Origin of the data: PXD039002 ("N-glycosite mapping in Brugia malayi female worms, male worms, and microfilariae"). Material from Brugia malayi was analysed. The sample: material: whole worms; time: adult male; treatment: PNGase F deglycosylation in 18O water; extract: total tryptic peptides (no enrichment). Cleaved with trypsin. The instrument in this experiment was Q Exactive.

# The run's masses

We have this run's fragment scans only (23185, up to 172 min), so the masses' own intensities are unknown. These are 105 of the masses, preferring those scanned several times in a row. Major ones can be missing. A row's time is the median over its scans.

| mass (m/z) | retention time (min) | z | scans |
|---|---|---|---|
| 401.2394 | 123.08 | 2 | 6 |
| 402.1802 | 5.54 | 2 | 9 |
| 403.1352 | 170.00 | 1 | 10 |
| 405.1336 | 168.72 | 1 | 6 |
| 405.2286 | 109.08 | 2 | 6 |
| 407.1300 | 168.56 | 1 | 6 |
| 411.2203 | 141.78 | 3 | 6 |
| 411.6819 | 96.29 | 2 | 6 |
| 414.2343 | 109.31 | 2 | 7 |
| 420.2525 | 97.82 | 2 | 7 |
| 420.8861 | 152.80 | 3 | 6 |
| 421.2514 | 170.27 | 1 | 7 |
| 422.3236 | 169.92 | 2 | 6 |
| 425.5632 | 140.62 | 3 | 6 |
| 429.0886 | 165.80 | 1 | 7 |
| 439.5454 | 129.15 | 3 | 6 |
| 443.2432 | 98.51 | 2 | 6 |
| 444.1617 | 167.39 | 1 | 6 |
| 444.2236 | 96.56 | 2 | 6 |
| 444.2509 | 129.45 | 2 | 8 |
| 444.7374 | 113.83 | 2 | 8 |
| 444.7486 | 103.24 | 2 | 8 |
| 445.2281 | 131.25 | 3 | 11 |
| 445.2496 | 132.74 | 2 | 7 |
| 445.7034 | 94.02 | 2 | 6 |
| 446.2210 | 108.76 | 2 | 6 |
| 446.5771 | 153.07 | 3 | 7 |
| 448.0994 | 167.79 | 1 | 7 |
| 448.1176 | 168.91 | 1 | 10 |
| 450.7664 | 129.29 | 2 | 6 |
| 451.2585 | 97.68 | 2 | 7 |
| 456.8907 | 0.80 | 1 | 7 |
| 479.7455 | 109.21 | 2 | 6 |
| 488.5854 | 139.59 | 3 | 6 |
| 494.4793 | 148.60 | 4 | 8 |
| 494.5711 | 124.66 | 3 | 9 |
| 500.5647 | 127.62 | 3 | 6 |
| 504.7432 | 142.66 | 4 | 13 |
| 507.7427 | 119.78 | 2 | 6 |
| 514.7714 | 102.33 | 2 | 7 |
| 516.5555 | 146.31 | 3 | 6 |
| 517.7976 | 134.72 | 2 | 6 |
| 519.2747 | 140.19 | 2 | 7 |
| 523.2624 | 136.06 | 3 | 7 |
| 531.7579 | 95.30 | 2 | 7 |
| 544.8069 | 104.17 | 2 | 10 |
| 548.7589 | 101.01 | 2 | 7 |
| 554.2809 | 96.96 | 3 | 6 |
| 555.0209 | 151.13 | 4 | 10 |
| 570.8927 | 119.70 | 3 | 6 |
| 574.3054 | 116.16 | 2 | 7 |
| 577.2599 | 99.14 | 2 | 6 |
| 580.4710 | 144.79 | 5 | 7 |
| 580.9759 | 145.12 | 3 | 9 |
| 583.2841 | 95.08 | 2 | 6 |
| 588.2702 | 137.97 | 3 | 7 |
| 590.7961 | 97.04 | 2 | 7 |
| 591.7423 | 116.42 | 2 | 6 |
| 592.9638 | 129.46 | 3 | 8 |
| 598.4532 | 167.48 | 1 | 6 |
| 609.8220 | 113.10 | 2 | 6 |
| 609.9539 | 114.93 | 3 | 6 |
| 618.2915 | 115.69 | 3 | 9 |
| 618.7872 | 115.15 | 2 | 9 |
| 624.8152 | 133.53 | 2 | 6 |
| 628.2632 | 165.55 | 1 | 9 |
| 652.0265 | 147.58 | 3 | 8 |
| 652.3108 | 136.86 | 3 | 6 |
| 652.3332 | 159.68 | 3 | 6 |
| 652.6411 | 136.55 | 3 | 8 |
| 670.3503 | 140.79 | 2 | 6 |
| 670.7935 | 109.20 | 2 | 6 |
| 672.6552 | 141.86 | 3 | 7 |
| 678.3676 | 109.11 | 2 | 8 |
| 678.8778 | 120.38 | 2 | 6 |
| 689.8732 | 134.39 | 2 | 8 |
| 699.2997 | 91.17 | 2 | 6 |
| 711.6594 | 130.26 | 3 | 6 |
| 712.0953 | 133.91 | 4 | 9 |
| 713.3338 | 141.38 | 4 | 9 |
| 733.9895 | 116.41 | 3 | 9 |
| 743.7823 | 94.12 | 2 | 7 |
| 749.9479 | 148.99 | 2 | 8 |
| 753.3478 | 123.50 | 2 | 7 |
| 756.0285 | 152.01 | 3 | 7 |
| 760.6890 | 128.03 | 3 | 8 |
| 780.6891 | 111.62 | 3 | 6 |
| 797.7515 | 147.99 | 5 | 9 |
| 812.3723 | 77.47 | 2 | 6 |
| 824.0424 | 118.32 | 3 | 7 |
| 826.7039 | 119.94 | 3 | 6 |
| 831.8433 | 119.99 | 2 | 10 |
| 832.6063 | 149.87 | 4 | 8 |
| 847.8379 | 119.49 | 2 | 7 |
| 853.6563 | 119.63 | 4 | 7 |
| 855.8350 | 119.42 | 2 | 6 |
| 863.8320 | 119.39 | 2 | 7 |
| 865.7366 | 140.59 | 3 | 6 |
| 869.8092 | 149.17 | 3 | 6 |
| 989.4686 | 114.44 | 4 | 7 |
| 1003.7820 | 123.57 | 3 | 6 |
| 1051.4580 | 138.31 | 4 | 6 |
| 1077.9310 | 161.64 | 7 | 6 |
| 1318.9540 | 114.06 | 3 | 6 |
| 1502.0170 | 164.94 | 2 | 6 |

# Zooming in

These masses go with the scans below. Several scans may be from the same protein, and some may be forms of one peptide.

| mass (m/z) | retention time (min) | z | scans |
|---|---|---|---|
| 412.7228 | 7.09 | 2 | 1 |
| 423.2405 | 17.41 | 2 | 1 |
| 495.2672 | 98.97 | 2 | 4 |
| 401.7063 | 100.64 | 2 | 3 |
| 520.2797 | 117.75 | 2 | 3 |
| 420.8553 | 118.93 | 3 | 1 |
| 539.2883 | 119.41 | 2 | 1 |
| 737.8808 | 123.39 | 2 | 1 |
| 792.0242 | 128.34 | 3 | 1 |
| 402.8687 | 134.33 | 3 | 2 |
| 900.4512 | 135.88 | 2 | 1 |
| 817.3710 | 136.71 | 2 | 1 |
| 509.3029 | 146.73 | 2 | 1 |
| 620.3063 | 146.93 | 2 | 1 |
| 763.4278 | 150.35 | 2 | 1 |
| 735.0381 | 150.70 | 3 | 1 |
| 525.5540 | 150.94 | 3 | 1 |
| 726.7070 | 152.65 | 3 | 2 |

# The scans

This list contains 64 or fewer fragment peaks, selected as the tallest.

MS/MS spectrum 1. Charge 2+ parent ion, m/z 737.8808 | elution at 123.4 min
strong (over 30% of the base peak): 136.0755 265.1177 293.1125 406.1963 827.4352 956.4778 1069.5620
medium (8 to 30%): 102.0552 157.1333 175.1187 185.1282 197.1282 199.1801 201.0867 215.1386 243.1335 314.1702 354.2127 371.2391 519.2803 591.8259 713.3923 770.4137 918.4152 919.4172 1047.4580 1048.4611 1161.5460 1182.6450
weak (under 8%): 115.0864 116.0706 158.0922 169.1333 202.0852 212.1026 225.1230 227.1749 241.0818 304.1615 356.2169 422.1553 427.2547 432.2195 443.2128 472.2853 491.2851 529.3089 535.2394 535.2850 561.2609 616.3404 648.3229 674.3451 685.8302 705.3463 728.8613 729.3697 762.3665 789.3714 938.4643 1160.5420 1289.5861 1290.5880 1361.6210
Fragment assignments:
- 175.1187: y1 +R
- 371.2391: y3 +PV
- 472.2853: y4 +T
- 529.3089: y5 +G
- 616.3404: y6 +S
- 713.3923: y7 +P
- 770.4137: y8 +G
- 827.4352: y9 +G
- 956.4778: y10 +E
- 1069.5620: y11 +L
- 535.2850: y11++
- 1182.6450: y12 +I
- 591.8259: y12++
- 293.1125: b2 +YE
- 406.1963: b3 +I
- 519.2803: b4 +L
- 648.3229: b5 +E
- 705.3463: b6 +G
- 762.3665: b7 +G
- 158.0922: y1-NH3
- 354.2127: y3-NH3
- 938.4643: y10-H2O
- 265.1177: a2
- 491.2851: a4
- 729.3697: prec-NH3++
- 169.1333: internal PV-CO
- 197.1282: internal PV
- 199.1801: internal IL-CO
- 212.1026: internal GGP
- 215.1386: internal EI-CO
- 225.1230: internal EI-H2O
- 227.1749: internal IL
- 243.1335: internal EI
- 356.2169: internal EIL
- 102.0552: E immonium
- 136.0755: Y immonium
Proposed sequence: YEILEGGPSGTPVR
Match confidence: confident, 99%
Source protein: Bm5274 (Bm5274, A0A0H5S905)
Looks chimeric with: IAELEEDLEQER (2+), giving b2 185.1282, y2 304.1615, b3 314.1702, b4 427.2547, y3 432.2195, y4 561.2609, y5 674.3451, y6 789.3714, y7 918.4152, y8 1047.4580, y9 1160.5420, y10 1289.5861

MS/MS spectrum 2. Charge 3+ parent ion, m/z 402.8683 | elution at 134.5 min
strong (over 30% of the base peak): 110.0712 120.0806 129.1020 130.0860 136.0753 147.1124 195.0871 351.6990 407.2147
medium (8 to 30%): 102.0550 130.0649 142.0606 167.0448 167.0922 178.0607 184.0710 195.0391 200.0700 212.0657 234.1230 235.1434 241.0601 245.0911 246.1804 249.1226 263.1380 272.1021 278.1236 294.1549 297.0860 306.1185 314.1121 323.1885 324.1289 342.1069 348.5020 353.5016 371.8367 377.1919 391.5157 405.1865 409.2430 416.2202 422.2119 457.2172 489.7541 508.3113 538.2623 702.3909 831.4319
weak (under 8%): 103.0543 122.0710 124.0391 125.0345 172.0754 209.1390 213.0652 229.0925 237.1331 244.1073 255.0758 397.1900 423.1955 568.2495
Fragment assignments:
- 147.1124: y1 +K
- 246.1804: y2 +V
- 409.2430: y3 +Y
- 508.3113: y4 +V
- 323.1885: y5++ +H
- 702.3909: y6 +G
- 351.6990: y6++
- 831.4319: y7 +E
- 416.2202: y7++
- 489.7541: y8++ +F
- 229.0925: b2 +NN
- 129.1020: y1-H2O
- 130.0860: y1-NH3
- 407.2147: y7-H2O++
- 538.2623: y9-NH3++
- 212.0657: b2-NH3
- 397.1900: prec-NH3+++
- 167.0922: internal GH-CO
- 195.0871: internal GH
- 209.1390: internal HV-CO
- 235.1434: internal VY-CO
- 237.1331: internal HV
- 263.1380: internal VY
- 294.1549: internal GHV
- 306.1185: internal EGH-H2O
- 324.1289: internal EGH
- 423.1955: internal EGHV
- 457.2172: internal GHVY
- 102.0550: E immonium
- 110.0712: H immonium
- 120.0806: F immonium
- 136.0753: Y immonium
Proposed sequence: NNFEGHVYVK
Match confidence: confident, 99%
Source protein: Bm5274 (Bm5274, A0A0H5S905)

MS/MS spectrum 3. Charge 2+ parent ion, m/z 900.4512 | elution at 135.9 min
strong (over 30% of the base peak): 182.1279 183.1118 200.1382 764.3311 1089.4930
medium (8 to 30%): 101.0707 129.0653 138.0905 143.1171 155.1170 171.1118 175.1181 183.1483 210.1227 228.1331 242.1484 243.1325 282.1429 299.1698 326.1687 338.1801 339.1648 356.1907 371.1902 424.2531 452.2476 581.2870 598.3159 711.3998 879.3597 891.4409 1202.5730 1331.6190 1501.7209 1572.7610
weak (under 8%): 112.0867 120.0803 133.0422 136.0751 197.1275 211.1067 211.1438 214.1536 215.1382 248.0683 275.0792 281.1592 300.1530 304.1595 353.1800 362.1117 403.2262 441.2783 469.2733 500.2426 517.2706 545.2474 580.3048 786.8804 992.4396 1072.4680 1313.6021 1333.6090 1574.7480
Fragment assignments:
- 175.1181: y1 +R
- 304.1595: y2 +E
- 403.2262: y3 +V
- 517.2706: y4 +N
- 764.3311: y6 +SC[Carbamidomethyl]
- 879.3597: y7 +D
- 992.4396: y8 +L
- 1089.4930: y9 +P
- 545.2474: y9++
- 1202.5730: y10 +L
- 1331.6190: y11 +E
- 1501.7209: y13 +GI
- 1572.7610: y14 +A
- 786.8804: y14++
- 228.1331: b2 +QV
- 299.1698: b3 +A
- 356.1907: b4 +G
- 469.2733: b5 +I
- 598.3159: b6 +E
- 711.3998: b7 +L
- 500.2426: y4-NH3
- 1072.4680: y9-NH3
- 1313.6021: y11-H2O
- 210.1227: b2-H2O
- 211.1067: b2-NH3
- 281.1592: b3-H2O
- 282.1429: b3-NH3
- 338.1801: b4-H2O
- 339.1648: b4-NH3
- 452.2476: b5-NH3
- 580.3048: b6-H2O
- 581.2870: b6-NH3
- 101.0707: a1
- 200.1382: a2
- 441.2783: a5
- 891.4409: prec-H2O++
- 129.0653: internal AG
- 143.1171: internal VA-CO
- 171.1118: internal VA
- 183.1483: internal LP-CO
- 211.1438: internal LP
- 215.1382: internal IE-CO
- 242.1484: internal AGI
- 243.1325: internal IE
- 248.0683: internal SC[Carbamidomethyl]
- 275.0792: internal C[Carbamidomethyl]N
- 300.1530: internal GIE
- 326.1687: internal PLD
- 362.1117: internal SC[Carbamidomethyl]N
- 371.1902: internal AGIE
- 112.0867: R-NH3 immonium
- 133.0422: C(cam) immonium
Proposed sequence: QVAGIELPLDSC[Carbamidomethyl]NVER
Match confidence: confident, 99%
Source protein: Bm5274 (Bm5274, A0A0H5S905)

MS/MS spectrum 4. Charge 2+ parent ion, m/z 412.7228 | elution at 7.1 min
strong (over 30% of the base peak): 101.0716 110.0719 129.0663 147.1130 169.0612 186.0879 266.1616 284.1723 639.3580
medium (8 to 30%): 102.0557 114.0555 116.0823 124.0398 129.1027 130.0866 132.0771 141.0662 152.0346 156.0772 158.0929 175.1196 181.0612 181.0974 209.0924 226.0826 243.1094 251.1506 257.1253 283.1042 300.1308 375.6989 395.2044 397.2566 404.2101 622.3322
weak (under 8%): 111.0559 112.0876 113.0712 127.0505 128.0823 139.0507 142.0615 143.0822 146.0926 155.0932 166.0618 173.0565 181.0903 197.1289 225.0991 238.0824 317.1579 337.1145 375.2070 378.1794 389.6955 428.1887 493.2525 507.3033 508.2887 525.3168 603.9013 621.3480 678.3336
Fragment assignments:
- 147.1130: y1 +K
- 284.1723: y2 +H
- 397.2566: y3 +I
- 525.3168: y4 +Q
- 639.3580: y5 +N
- 186.0879: b2 +GQ
- 300.1308: b3 +N
- 428.1887: b4 +Q
- 678.3336: b6 +IH
- 129.1027: y1-H2O
- 130.0866: y1-NH3
- 266.1616: y2-H2O
- 507.3033: y4-H2O
- 508.2887: y4-NH3
- 622.3322: y5-NH3
- 375.6989: y6-NH3++
- 169.0612: b2-NH3
- 283.1042: b3-NH3
- 158.0929: a2
- 404.2101: prec-NH3++
- 243.1094: internal QN
- 251.1506: internal IH
- 493.2525: internal NQIH
- 101.0716: Q immonium
- 110.0719: H immonium
Proposed sequence: GQNQIHK
Match confidence: confident, 99%
Source protein: Trifunctional enzyme subunit alpha, mitochondrial (Bm2467, A0A0H5S3R4)

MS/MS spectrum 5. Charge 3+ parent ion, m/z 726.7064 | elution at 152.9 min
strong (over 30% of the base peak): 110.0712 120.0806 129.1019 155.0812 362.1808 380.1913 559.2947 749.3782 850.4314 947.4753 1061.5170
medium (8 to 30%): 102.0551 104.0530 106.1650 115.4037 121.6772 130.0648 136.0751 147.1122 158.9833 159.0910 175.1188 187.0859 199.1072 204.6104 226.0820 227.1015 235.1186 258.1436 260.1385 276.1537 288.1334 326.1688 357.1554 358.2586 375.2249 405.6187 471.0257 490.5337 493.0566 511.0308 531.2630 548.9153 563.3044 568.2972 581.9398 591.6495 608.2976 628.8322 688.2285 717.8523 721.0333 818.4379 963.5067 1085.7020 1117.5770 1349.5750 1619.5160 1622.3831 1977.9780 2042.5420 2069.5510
Fragment assignments:
- 147.1122: y1 +K
- 276.1537: y2 +E
- 375.2249: y3 +V
- 563.3044: y5 +ST
- 749.3782: y6 +W
- 850.4314: y7 +T
- 963.5067: y8 +I
- 1117.5770: y10 +PG
- 559.2947: y10++
- 380.1913: b3 +ELH
- 818.4379: b7
- 947.4753: b8 +E
- 1061.5170: b9 +N
- 531.2630: b9++
- 608.2976: b11++ +PG
- 129.1019: y1-H2O
- 258.1436: y2-H2O
- 130.0648: y2-NH3++
- 362.1808: b3-H2O
- 102.0551: a1
- 721.0333: prec-NH3+++
- 155.0812: internal PG
- 199.1072: internal PE-CO
- 227.1015: internal PE
- 235.1186: internal HP
- 260.1385: internal TW-CO
- 288.1334: internal TW
- 326.1688: internal PEV
- 568.2972: internal PEVLE
- 110.0712: H immonium
- 159.0910: W immonium
Proposed sequence: ELHPEVLENPGITWSTVEK
Match confidence: confident, 99%
Source protein: Endo/exonuclease/phosphatase domain-containing protein (Bm3374, A0A4E9FXP7)

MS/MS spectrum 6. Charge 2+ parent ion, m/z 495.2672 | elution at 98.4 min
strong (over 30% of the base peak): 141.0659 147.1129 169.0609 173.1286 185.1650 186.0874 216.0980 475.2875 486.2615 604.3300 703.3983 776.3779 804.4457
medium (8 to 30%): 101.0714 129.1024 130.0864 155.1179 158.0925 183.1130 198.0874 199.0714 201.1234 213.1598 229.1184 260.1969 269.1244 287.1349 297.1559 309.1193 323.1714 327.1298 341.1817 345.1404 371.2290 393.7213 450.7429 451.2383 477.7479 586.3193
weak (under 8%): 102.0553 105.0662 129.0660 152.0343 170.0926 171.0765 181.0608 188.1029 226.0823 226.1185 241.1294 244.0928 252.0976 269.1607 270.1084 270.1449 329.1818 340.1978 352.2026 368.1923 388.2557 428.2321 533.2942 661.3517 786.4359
Fragment assignments:
- 147.1129: y1 +K
- 260.1969: y2 +L
- 388.2557: y3 +Q
- 475.2875: y4 +S
- 604.3300: y5 +E
- 703.3983: y6 +V
- 352.2026: y6++
- 804.4457: y7 +T
- 186.0874: b2 +AN
- 287.1349: b3 +T
- 129.1024: y1-H2O
- 130.0864: y1-NH3
- 371.2290: y3-NH3
- 586.3193: y5-H2O
- 786.4359: y7-H2O
- 393.7213: y7-H2O++
- 450.7429: y8-H2O++
- 451.2383: y8-NH3++
- 169.0609: b2-NH3
- 269.1244: b3-H2O
- 270.1084: b3-NH3
- 368.1923: b4-H2O
- 158.0925: a2
- 486.2615: prec-H2O++
- 173.1286: internal TV-CO
- 183.1130: internal TV-H2O
- 188.1029: internal NT-CO
- 198.0874: internal NT-H2O
- 201.1234: internal TV
- 216.0980: internal NT
- 229.1184: internal VE
- 327.1298: internal ESQ-H2O
- 329.1818: internal SQL
- 345.1404: internal ESQ
- 101.0714: Q immonium
- 102.0553: E immonium
Proposed sequence: ANTVESQLK
Match confidence: confident, 99%
Source protein: BMA-LEV-11, isoform b (Bma-lev-11, A0A0J9YAZ2)

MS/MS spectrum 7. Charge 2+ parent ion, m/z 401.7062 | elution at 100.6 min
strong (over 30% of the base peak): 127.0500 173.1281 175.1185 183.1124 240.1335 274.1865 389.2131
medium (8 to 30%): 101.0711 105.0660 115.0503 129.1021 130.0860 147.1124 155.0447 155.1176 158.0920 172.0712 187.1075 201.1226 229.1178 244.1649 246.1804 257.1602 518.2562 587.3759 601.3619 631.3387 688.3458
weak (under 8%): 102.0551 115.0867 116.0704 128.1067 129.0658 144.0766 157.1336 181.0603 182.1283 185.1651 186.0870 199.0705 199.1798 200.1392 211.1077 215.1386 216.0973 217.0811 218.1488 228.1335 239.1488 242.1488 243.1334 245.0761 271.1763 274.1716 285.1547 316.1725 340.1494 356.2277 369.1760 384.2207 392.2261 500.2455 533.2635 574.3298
Fragment assignments:
- 175.1185: y1 +R
- 274.1865: y2 +V
- 389.2131: y3 +D
- 518.2562: y4 +E
- 631.3387: y5 +L
- 316.1725: y5++
- 172.0712: b2 +GN
- 285.1547: b3 +L
- 158.0920: y1-NH3
- 500.2455: y4-H2O
- 155.0447: b2-NH3
- 144.0766: a2
- 257.1602: a3
- 102.0551: E immonium
Proposed sequence: GNLEDVR
Match confidence: confident, 98%
Source protein: Bm356 (Bm356, A0A0K0JAT5)

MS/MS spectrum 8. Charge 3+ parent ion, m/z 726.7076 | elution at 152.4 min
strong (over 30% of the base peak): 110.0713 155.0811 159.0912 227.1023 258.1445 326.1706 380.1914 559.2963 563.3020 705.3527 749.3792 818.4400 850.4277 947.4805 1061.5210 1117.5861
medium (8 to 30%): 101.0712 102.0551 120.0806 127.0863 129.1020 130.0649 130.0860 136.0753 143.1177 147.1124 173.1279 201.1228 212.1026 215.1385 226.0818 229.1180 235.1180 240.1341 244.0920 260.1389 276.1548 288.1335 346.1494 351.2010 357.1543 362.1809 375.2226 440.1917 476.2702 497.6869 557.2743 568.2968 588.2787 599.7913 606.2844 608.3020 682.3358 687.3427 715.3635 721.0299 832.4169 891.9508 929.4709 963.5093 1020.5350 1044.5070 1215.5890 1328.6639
Same precursor as scan 5. The peaks in common include that scan's y2, y3, y5, y6, y7, y8, y10 and y10++.
Fragment assignments:
- 147.1124: y1 +K
- 276.1548: y2 +E
- 375.2226: y3 +V
- 476.2702: y4 +T
- 563.3020: y5 +S
- 749.3792: y6 +W
- 850.4277: y7 +T
- 963.5093: y8 +I
- 1020.5350: y9 +G
- 1117.5861: y10 +P
- 559.2963: y10++
- 380.1914: b3 +ELH
- 606.2844: b5 +PE
- 705.3527: b6 +V
- 818.4400: b7 +L
- 947.4805: b8 +E
- 1061.5210: b9 +N
- 1215.5890: b11 +PG
- 608.3020: b11++
- 715.3635: b13++ +IT
- 129.1020: y1-H2O
- 130.0860: y1-NH3
- 258.1445: y2-H2O
- 832.4169: y7-H2O
- 362.1809: b3-H2O
- 588.2787: b5-H2O
- 687.3427: b6-H2O
- 929.4709: b8-H2O
- 599.7913: b11-NH3++
- 102.0551: a1
- 215.1385: a2
- 721.0299: prec-NH3+++
- 127.0863: internal PG-CO
- 155.0811: internal PG
- 173.1279: internal TV-CO
- 201.1228: internal TV
- 212.1026: internal NP
- 226.0818: internal EN-H2O
- 227.1023: internal PE
- 229.1180: internal EV
- 235.1180: internal HP
- 244.0920: internal EN
- 260.1389: internal TW-CO
- 288.1335: internal TW
- 326.1706: internal PEV
- 568.2968: internal PEVLE
- 682.3358: internal PEVLEN
- 110.0713: H immonium
- 159.0912: W immonium
Proposed sequence: ELHPEVLENPGITWSTVEK
Match confidence: confident, 99%
Source protein: Endo/exonuclease/phosphatase domain-containing protein (Bm3374, A0A4E9FXP7)

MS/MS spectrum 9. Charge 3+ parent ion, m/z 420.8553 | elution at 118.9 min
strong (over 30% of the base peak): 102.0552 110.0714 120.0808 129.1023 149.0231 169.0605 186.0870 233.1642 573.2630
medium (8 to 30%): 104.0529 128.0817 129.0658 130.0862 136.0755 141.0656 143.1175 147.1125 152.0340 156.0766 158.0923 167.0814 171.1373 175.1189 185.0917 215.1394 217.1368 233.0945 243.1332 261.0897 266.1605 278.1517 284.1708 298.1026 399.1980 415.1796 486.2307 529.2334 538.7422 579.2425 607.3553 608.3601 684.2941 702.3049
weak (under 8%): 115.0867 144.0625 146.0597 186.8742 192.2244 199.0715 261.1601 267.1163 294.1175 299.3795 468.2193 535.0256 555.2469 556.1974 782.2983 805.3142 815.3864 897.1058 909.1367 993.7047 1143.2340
Fragment assignments:
- 147.1125: y1 +K
- 284.1708: y2 +H
- 399.1980: y3 +D
- 486.2307: y4 +S
- 573.2630: y5 +S
- 702.3049: y6 +E
- 815.3864: y7 +I
- 186.0870: b2 +GQ
- 129.1023: y1-H2O
- 130.0862: y1-NH3
- 266.1605: y2-H2O
- 468.2193: y4-H2O
- 555.2469: y5-H2O
- 684.2941: y6-H2O
- 529.2334: y9-H2O++
- 169.0605: b2-NH3
- 298.1026: b3-NH3
- 158.0923: a2
- 415.1796: prec-NH3+++
- 102.0552: E immonium
- 104.0529: M immonium
- 110.0714: H immonium
Proposed sequence: GQEMIESSDHK
Match confidence: confident, 99%
Source protein: Trifunctional enzyme subunit alpha, mitochondrial (Bm2467, A0A0H5S3R4)

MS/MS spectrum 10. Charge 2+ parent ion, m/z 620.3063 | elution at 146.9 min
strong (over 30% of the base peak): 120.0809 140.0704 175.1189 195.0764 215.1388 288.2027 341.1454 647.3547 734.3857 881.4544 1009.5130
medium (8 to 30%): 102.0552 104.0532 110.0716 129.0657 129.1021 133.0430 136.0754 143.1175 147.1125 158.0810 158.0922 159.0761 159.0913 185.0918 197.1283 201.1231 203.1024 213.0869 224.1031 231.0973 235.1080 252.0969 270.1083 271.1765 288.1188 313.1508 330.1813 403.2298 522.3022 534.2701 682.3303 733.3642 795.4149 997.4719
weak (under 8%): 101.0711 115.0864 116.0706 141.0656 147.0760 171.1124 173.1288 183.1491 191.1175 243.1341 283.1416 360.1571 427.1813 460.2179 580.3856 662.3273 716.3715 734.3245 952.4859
Fragment assignments:
- 175.1189: y1 +R
- 288.2027: y2 +L
- 403.2298: y3 +D
- 534.2701: y4 +M
- 647.3547: y5 +L
- 734.3857: y6 +S
- 881.4544: y7 +F
- 952.4859: y8 +A
- 1009.5130: y9 +G
- 231.0973: b2 +ET
- 288.1188: b3 +G
- 158.0922: y1-NH3
- 271.1765: y2-NH3
- 716.3715: y6-H2O
- 213.0869: b2-H2O
- 270.1083: b3-H2O
- 341.1454: b4-H2O
- 102.0552: a1
- 203.1024: a2
- 101.0711: internal GA-CO
- 129.0657: internal GA
- 141.0656: internal TG-H2O
- 159.0761: internal TG
- 173.1288: internal SL-CO
- 201.1231: internal SL
- 235.1080: internal FS
- 360.1571: internal LMD
- 104.0532: M immonium
- 120.0809: F immonium
Proposed sequence: ETGAFSLMDLR
Match confidence: confident, 99%
Source protein: BMA-TAG-253 (bma-memo-1, A0A0I9N624)

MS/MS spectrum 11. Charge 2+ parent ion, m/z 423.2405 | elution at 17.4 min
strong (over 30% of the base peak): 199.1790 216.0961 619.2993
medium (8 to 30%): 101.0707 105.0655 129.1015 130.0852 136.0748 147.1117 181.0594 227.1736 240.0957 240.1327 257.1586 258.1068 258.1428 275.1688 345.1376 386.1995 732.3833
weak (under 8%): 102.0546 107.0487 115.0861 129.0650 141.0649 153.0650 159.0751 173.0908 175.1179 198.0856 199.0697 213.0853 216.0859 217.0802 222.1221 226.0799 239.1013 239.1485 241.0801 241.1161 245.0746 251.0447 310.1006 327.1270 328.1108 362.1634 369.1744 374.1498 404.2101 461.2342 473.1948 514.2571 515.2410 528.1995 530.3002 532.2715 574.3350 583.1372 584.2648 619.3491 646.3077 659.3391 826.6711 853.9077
Fragment assignments:
- 147.1117: y1 +K
- 275.1688: y2 +Q
- 404.2101: y3 +E
- 532.2715: y4 +Q
- 619.2993: y5 +S
- 732.3833: y6 +I
- 227.1736: b2 +LI
- 129.1015: y1-H2O
- 130.0852: y1-NH3
- 257.1586: y2-H2O
- 258.1428: y2-NH3
- 386.1995: y3-H2O
- 514.2571: y4-H2O
- 515.2410: y4-NH3
- 199.1790: a2
- 198.0856: internal SQ-H2O
- 216.0961: internal SQ
- 240.0957: internal QE-H2O
- 258.1068: internal QE
- 327.1270: internal SQE-H2O
- 345.1376: internal SQE
- 473.1948: internal SQEQ
- 101.0707: Q immonium
- 102.0546: E immonium
Proposed sequence: LISQEQK
Match confidence: confident, 99%
Source protein: Pyruvate kinase (Bma-pyk-1, A0A7I4NLE3)

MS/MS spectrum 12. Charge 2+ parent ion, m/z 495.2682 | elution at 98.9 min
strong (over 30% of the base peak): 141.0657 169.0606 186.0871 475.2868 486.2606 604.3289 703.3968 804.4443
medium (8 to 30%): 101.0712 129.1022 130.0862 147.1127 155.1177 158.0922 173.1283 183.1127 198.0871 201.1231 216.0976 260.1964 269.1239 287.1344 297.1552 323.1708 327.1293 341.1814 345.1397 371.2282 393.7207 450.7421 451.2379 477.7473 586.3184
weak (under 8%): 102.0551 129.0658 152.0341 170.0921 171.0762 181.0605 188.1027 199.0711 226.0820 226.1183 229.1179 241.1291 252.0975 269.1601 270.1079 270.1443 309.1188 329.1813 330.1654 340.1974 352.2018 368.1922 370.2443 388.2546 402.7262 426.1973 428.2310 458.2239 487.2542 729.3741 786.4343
Same precursor as scan 6. The peaks in common include that scan's y1, y2, y3, y4, y5, y6, y6++ and y7.
Fragment assignments:
- 147.1127: y1 +K
- 260.1964: y2 +L
- 388.2546: y3 +Q
- 475.2868: y4 +S
- 604.3289: y5 +E
- 703.3968: y6 +V
- 352.2018: y6++
- 804.4443: y7 +T
- 402.7262: y7++
- 186.0871: b2 +AN
- 287.1344: b3 +T
- 129.1022: y1-H2O
- 130.0862: y1-NH3
- 370.2443: y3-H2O
- 371.2282: y3-NH3
- 586.3184: y5-H2O
- 786.4343: y7-H2O
- 393.7207: y7-H2O++
- 450.7421: y8-H2O++
- 451.2379: y8-NH3++
- 169.0606: b2-NH3
- 269.1239: b3-H2O
- 270.1079: b3-NH3
- 368.1922: b4-H2O
- 158.0922: a2
- 486.2606: prec-H2O++
- 173.1283: internal TV-CO
- 183.1127: internal TV-H2O
- 188.1027: internal NT-CO
- 198.0871: internal NT-H2O
- 201.1231: internal TV
- 216.0976: internal NT
- 229.1179: internal VE
- 327.1293: internal ESQ-H2O
- 329.1813: internal SQL
- 330.1654: internal TVE
- 345.1397: internal ESQ
- 458.2239: internal ESQL
- 101.0712: Q immonium
- 102.0551: E immonium
Proposed sequence: ANTVESQLK
Match confidence: confident, 99%
Source protein: BMA-LEV-11, isoform b (Bma-lev-11, A0A0J9YAZ2)

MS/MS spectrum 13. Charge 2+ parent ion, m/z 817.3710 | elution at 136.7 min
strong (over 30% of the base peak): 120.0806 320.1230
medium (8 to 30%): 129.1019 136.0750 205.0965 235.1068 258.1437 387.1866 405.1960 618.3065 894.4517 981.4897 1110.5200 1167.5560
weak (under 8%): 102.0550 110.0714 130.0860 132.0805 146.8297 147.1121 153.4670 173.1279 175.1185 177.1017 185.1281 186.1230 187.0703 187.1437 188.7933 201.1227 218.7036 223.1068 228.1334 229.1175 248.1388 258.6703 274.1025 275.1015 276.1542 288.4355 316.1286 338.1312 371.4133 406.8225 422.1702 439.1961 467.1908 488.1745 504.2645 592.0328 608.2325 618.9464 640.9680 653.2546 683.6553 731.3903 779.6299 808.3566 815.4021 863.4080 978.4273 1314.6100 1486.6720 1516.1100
Fragment assignments:
- 147.1121: y1 +K
- 276.1542: y2 +E
- 405.1960: y3 +E
- 504.2645: y4 +V
- 618.3065: y5 +N
- 731.3903: y6 +L
- 894.4517: y7 +Y
- 981.4897: y8 +S
- 1110.5200: y9 +E
- 1167.5560: y10 +G
- 1314.6100: y11 +F
- 1486.6720: y13 +GD
- 205.0965: b2 +FG
- 320.1230: b3 +D
- 467.1908: b4 +F
- 653.2546: b6 +GE
- 129.1019: y1-H2O
- 130.0860: y1-NH3
- 258.1437: y2-H2O
- 387.1866: y3-H2O
- 177.1017: a2
- 439.1961: a4
- 808.3566: prec-H2O++
- 187.0703: internal GE
- 201.1227: internal VE-CO
- 228.1334: internal LN
- 229.1175: internal VE
- 274.1025: internal GES
- 102.0550: E immonium
- 120.0806: F immonium
- 136.0750: Y immonium
Proposed sequence: FGDFGESYLNVEEK
Match confidence: confident, 99%
Source protein: MICOS complex subunit (Bma-moma-1, A0A0J9Y090)

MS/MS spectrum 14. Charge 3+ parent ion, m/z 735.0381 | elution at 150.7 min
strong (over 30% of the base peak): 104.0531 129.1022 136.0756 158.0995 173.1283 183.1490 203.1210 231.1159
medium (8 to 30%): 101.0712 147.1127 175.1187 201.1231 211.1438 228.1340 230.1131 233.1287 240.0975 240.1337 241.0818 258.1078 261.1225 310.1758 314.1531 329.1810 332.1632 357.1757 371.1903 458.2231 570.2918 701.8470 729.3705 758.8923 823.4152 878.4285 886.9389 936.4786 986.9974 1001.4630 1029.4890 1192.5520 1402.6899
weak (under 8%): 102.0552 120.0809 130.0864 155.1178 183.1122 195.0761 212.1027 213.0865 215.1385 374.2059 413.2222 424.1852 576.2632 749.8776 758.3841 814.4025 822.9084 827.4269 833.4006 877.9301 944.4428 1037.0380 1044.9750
Fragment assignments:
- 147.1127: y1 +K
- 310.1758: y2 +Y
- 570.2918: y4 +PY
- 827.4269: y6 +EK
- 1029.4890: y8 +SD
- 1192.5520: y9 +Y
- 1402.6899: y11 +PI
- 701.8470: y11++
- 758.3841: y12++ +L
- 822.9084: y13++ +E
- 886.9389: y14++ +Q
- 936.4786: y15++ +V
- 986.9974: y16++ +T
- 231.1159: b2 +MV
- 332.1632: b3 +T
- 129.1022: y1-H2O
- 130.0864: y1-NH3
- 749.8776: y12-NH3++
- 814.4025: y13-NH3++
- 877.9301: y14-H2O++
- 878.4285: y14-NH3++
- 314.1531: b3-H2O
- 413.2222: b4-H2O
- 203.1210: a2
- 173.1283: internal VT-CO
- 183.1122: internal VT-H2O
- 183.1490: internal LP-CO
- 201.1231: internal VT
- 211.1438: internal LP
- 228.1340: internal VQ
- 230.1131: internal QE-CO
- 233.1287: internal PY-CO
- 240.0975: internal QE-H2O
- 258.1078: internal QE
- 261.1225: internal PY
- 329.1810: internal TVQ
- 357.1757: internal VQE
- 371.1903: internal QEL
- 374.2059: internal PIY
- 424.1852: internal PYY
- 458.2231: internal TVQE
- 576.2632: internal PIYSD
- 101.0712: Q immonium
- 102.0552: E immonium
- 104.0531: M immonium
- 136.0756: Y immonium
- 758.8923: y12++ iso1
- 823.4152: y13++ iso1
Proposed sequence: MVTVQELPIYSDEKPYYK
Match confidence: confident, 99%
Source protein: MICOS complex subunit (Bma-moma-1, A0A0J9Y090)

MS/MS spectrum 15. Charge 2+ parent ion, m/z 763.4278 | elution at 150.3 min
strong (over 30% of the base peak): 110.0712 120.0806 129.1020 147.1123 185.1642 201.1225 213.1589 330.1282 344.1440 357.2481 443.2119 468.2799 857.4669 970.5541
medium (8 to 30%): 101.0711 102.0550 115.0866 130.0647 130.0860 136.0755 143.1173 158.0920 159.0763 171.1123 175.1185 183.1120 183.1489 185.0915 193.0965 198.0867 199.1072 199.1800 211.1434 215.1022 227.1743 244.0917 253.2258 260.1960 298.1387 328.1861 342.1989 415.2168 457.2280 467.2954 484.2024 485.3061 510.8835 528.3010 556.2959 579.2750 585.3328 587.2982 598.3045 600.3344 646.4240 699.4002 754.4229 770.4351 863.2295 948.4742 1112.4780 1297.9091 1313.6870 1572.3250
Fragment assignments:
- 147.1123: y1 +K
- 260.1960: y2 +L
- 357.2481: y3 +P
- 485.3061: y4 +Q
- 600.3344: y5 +D
- 699.4002: y6 +V
- 770.4351: y7 +A
- 857.4669: y8 +S
- 970.5541: y9 +L
- 1313.6870: y12 +DDL
- 213.1589: b2 +LV
- 328.1861: b3 +D
- 443.2119: b4 +D
- 556.2959: b5 +L
- 129.1020: y1-H2O
- 130.0860: y1-NH3
- 467.2954: y4-H2O
- 468.2799: y4-NH3
- 185.1642: a2
- 415.2168: a4
- 528.3010: a5
- 754.4229: prec-H2O++
- 143.1173: internal AV-CO
- 159.0763: internal SA
- 171.1123: internal AV
- 183.1120: internal LS-H2O
- 183.1489: internal PL-CO
- 199.1800: internal LL-CO
- 201.1225: internal LS
- 211.1434: internal PL
- 215.1022: internal VD
- 227.1743: internal LL
- 244.0917: internal DQ
- 330.1282: internal VDD
- 342.1989: internal DLL
- 344.1440: internal DDL
- 457.2280: internal DDLL
- 101.0711: Q immonium
Proposed sequence: LVDDLLSAVDQPLK
Match confidence: confident, 99%
Source protein: F-actin-capping protein subunit beta (bma-cap-2, A0A0H5S6L4)

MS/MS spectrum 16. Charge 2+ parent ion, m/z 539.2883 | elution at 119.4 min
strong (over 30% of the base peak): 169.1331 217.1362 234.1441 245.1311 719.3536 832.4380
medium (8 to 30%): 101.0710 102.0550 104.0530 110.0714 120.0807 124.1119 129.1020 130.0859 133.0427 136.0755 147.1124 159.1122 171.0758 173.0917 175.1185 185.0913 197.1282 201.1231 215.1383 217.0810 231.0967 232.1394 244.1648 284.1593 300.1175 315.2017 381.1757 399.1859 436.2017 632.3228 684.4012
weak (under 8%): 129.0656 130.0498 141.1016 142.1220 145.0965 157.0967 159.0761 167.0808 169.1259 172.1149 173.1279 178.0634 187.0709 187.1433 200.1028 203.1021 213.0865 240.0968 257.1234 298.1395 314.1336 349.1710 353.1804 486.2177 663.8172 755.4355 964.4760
Fragment assignments: -
Proposed sequence: not identified
Several fragments fit a peptide of similar m/z: IMISPVSDSK (2+), giving y1 147.1124, y2 234.1441, b2 245.1311, y3 349.1710, y4 436.2017, y6 632.3228, y7 719.3536, y8 832.4380

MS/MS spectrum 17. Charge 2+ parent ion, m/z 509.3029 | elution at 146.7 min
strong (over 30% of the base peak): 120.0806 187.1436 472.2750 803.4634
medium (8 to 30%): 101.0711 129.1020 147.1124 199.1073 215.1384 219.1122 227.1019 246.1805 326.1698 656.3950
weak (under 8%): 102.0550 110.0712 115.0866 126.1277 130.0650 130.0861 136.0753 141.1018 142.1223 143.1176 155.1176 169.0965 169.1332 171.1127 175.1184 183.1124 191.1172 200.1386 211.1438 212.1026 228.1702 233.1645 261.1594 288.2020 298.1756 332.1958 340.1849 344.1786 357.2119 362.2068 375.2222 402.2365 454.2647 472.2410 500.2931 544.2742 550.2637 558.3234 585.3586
Fragment assignments:
- 147.1124: y1 +K
- 246.1805: y2 +V
- 375.2222: y3 +E
- 472.2750: y4 +P
- 585.3586: y5 +L
- 656.3950: y6 +A
- 803.4634: y7 +F
- 402.2365: y7++
- 215.1384: b2 +TL
- 362.2068: b3 +F
- 129.1020: y1-H2O
- 130.0861: y1-NH3
- 228.1702: y2-H2O
- 357.2119: y3-H2O
- 454.2647: y4-H2O
- 187.1436: a2
- 500.2931: prec-H2O++
- 191.1172: internal FA-CO
- 199.1073: internal PE-CO
- 211.1438: internal LP
- 219.1122: internal FA
- 227.1019: internal PE
- 233.1645: internal LF-CO
- 261.1594: internal LF
- 326.1698: internal PEV
- 332.1958: internal LFA
- 340.1849: internal LPE
- 102.0550: E immonium
- 120.0806: F immonium
Proposed sequence: TLFALPEVK
Match confidence: confident, 99%
Source protein: Trifunctional enzyme subunit alpha, mitochondrial (Bm2467, A0A0H5S3R4)

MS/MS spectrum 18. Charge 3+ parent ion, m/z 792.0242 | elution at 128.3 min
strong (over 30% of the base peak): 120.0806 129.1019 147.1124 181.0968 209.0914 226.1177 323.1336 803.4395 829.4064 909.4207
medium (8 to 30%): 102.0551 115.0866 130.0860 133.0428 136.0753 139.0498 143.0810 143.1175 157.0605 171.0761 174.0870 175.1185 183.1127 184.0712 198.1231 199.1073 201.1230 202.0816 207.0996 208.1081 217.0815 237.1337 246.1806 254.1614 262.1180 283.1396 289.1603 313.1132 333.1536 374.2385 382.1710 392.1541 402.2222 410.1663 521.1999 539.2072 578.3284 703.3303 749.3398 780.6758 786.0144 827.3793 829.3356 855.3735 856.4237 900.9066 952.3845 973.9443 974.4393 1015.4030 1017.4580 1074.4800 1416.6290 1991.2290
Fragment assignments:
- 147.1124: y1 +K
- 246.1806: y2 +V
- 374.2385: y4 +GA
- 578.3284: y6 +GF
- 803.4395: y8 +PQ
- 402.2222: y8++
- 829.4064: y15++
- 909.4207: y16++ +C[Carbamidomethyl]
- 973.9443: y17++ +E
- 1017.4580: y18++ +S
- 1074.4800: y19++ +N
- 129.1019: y1-H2O
- 130.0860: y1-NH3
- 900.9066: y16-NH3++
- 209.0914: b2-H2O
- 323.1336: b3-H2O
- 410.1663: b4-H2O
- 539.2072: b5-H2O
- 952.3845: b8-H2O
- 102.0551: a1
- 199.1073: a2
- 786.0144: prec-H2O+++
- 174.0870: internal NS-CO
- 184.0712: internal NS-H2O
- 198.1231: internal PQ-CO
- 202.0816: internal NS
- 217.0815: internal SE
- 226.1177: internal PQ
- 254.1614: internal PR
- 262.1180: internal GFG
- 283.1396: internal PQG
- 333.1536: internal QGF
- 120.0806: F immonium
- 133.0428: C(cam) immonium
- 974.4393: y17++ iso1
Proposed sequence: EPNSEC[Carbamidomethyl]PRPQC[Carbamidomethyl]SEPQGFGAVK
Match confidence: confident, 99%
Source protein: Bm5274 (Bm5274, A0A0H5S905)

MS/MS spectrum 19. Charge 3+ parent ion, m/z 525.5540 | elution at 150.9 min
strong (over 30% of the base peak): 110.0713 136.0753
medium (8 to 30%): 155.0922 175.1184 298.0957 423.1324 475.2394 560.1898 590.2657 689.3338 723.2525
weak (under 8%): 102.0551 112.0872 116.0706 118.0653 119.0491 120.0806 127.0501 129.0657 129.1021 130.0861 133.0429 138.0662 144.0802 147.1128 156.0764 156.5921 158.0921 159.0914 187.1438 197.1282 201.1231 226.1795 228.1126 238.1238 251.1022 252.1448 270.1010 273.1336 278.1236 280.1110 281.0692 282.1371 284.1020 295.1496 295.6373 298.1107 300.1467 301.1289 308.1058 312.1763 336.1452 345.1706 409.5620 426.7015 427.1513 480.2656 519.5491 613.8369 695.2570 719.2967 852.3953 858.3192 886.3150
Fragment assignments:
- 175.1184: y1 +R
- 312.1763: y2 +H
- 156.5921: y2++
- 475.2394: y3 +Y
- 238.1238: y3++
- 590.2657: y4 +D
- 295.6373: y4++
- 689.3338: y5 +V
- 345.1706: y5++
- 852.3953: y6 +Y
- 426.7015: y6++
- 719.2967: y10++
- 298.0957: b2 +HC[Carbamidomethyl]
- 560.1898: b4 +FD
- 723.2525: b5 +Y
- 886.3150: b6 +Y
- 158.0921: y1-NH3
- 295.1496: y2-NH3
- 427.1513: b3-H2O
- 270.1010: a2
- 695.2570: a5
- 858.3192: a6
- 519.5491: prec-H2O+++
- 273.1336: internal YH-CO
- 280.1110: internal C[Carbamidomethyl]F-CO
- 301.1289: internal YH
- 308.1058: internal C[Carbamidomethyl]F
- 423.1324: internal C[Carbamidomethyl]FD
- 110.0713: H immonium
- 112.0872: R-NH3 immonium
- 120.0806: F immonium
- 133.0429: C(cam) immonium
- 136.0753: Y immonium
Proposed sequence: HC[Carbamidomethyl]FDYYVDYHR
Match confidence: confident, 99%
Source protein: Bm7068 (bma-cox-6b, A0A0H5S5D7)

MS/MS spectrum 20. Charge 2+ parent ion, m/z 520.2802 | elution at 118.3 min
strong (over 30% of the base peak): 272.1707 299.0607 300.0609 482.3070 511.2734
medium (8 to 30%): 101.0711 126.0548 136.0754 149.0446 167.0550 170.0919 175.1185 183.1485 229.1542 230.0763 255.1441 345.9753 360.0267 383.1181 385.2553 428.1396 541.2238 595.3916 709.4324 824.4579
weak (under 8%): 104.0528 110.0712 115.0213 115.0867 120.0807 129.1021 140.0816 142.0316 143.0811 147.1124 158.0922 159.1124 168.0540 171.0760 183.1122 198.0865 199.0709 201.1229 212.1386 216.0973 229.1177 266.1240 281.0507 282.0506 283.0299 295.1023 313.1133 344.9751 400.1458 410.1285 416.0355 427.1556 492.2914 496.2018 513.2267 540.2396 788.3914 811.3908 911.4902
Fragment assignments:
- 175.1185: y1 +R
- 272.1707: y2 +P
- 385.2553: y3 +L
- 482.3070: y4 +P
- 595.3916: y5 +L
- 709.4324: y6 +N
- 824.4579: y7 +D
- 911.4902: y8 +S
- 216.0973: b2 +QS
- 158.0922: y1-NH3
- 255.1441: y2-NH3
- 198.0865: b2-H2O
- 199.0709: b2-NH3
- 313.1133: b3-H2O
- 427.1556: b4-H2O
- 428.1396: b4-NH3
- 540.2396: b5-H2O
- 541.2238: b5-NH3
- 101.0711: a1
- 511.2734: prec-H2O++
- 230.0763: internal DN
Proposed sequence: QSDNLPLPR
Match confidence: confident, 99%
Source protein: Bm356 (Bm356, A0A0K0JAT5)

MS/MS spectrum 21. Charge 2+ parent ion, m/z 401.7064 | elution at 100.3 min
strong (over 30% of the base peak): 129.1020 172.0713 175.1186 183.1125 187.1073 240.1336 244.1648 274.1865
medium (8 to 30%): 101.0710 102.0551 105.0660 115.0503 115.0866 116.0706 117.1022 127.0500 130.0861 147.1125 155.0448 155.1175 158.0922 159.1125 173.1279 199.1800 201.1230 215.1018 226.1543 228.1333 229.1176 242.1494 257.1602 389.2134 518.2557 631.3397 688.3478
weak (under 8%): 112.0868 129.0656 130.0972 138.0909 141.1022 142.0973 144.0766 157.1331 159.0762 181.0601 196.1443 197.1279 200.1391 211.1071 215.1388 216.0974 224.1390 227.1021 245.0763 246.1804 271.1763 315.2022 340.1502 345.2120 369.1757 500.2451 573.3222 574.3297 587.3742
Same precursor as scan 7 and at about the same time. The peaks in common include scan 7's b2, y1, y2, y3, y4 and y5.
Fragment assignments:
- 175.1186: y1 +R
- 274.1865: y2 +V
- 389.2134: y3 +D
- 518.2557: y4 +E
- 631.3397: y5 +L
- 172.0713: b2 +GN
- 158.0922: y1-NH3
- 500.2451: y4-H2O
- 155.0448: b2-NH3
- 144.0766: a2
- 257.1602: a3
- 102.0551: E immonium
- 112.0868: R-NH3 immonium
Proposed sequence: GNLEDVR
Match confidence: confident, 98%
Source protein: Bm356 (Bm356, A0A0K0JAT5)

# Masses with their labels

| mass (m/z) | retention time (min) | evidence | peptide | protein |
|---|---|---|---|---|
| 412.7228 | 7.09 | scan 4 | GQNQIHK | Trifunctional enzyme subunit alpha, mitochondrial (A0A0H5S3R4) |
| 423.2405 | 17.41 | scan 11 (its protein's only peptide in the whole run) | LISQEQK | Bma-pyk-1 (rests on one peptide) |
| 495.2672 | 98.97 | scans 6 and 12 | ANTVESQLK | Bma-lev-11 |
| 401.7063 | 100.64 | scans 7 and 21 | GNLEDVR | Bm356 |
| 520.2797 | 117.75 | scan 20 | QSDNLPLPR | Bm356 |
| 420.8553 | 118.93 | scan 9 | GQEMIESSDHK | Trifunctional enzyme subunit alpha, mitochondrial (A0A0H5S3R4) |
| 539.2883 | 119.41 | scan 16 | unknown | - |
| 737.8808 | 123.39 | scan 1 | YEILEGGPSGTPVR | Bm5274 (A0A0H5S905) |
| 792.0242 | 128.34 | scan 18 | EPNSEC[Carbamidomethyl]PRPQC[Carbamidomethyl]SEPQGFGAVK | Bm5274 (A0A0H5S905) |
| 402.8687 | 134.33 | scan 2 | NNFEGHVYVK | Bm5274 (A0A0H5S905) |
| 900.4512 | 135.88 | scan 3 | QVAGIELPLDSC[Carbamidomethyl]NVER | Bm5274 (A0A0H5S905) |
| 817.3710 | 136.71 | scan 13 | FGDFGESYLNVEEK | Bma-moma-1 |
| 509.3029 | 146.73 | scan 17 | TLFALPEVK | Trifunctional enzyme subunit alpha, mitochondrial (A0A0H5S3R4) |
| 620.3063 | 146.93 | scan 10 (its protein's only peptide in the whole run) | ETGAFSLMDLR | bma-memo-1 (rests on one peptide) |
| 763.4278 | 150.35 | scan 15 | LVDDLLSAVDQPLK | bma-cap-2 |
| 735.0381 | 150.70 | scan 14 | MVTVQELPIYSDEKPYYK | Bma-moma-1 |
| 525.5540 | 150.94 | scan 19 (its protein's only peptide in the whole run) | HC[Carbamidomethyl]FDYYVDYHR | bma-cox-6b (rests on one peptide) |
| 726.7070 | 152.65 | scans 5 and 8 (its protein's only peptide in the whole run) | ELHPEVLENPGITWSTVEK | Endo/exonuclease/phosphatase domain-containing protein (A0A4E9FXP7) (rests on one peptide) |

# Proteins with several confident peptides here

- Scans 1, 2, 3 and 18: 4 peptides of Bm5274 (Bm5274, A0A0H5S905). These scans cover residues 50-59, 75-90, 159-172 and 264-284 of its 394 residues.
- Scans 4, 9 and 17: 3 peptides of Trifunctional enzyme subunit alpha, mitochondrial (Bm2467, A0A0H5S3R4). These scans cover residues 49-59, 187-195 and 399-405 of its 768 residues.
- Scans 7, 20 and 21: 2 peptides of Bm356 (Bm356, A0A0K0JAT5). These scans cover residues 29-37 and 42-48 of its 89 residues.
- Scans 13 and 14: 2 peptides of MICOS complex subunit (Bma-moma-1, A0A0J9Y090). These scans cover residues 127-144 and 168-181 of its 288 residues.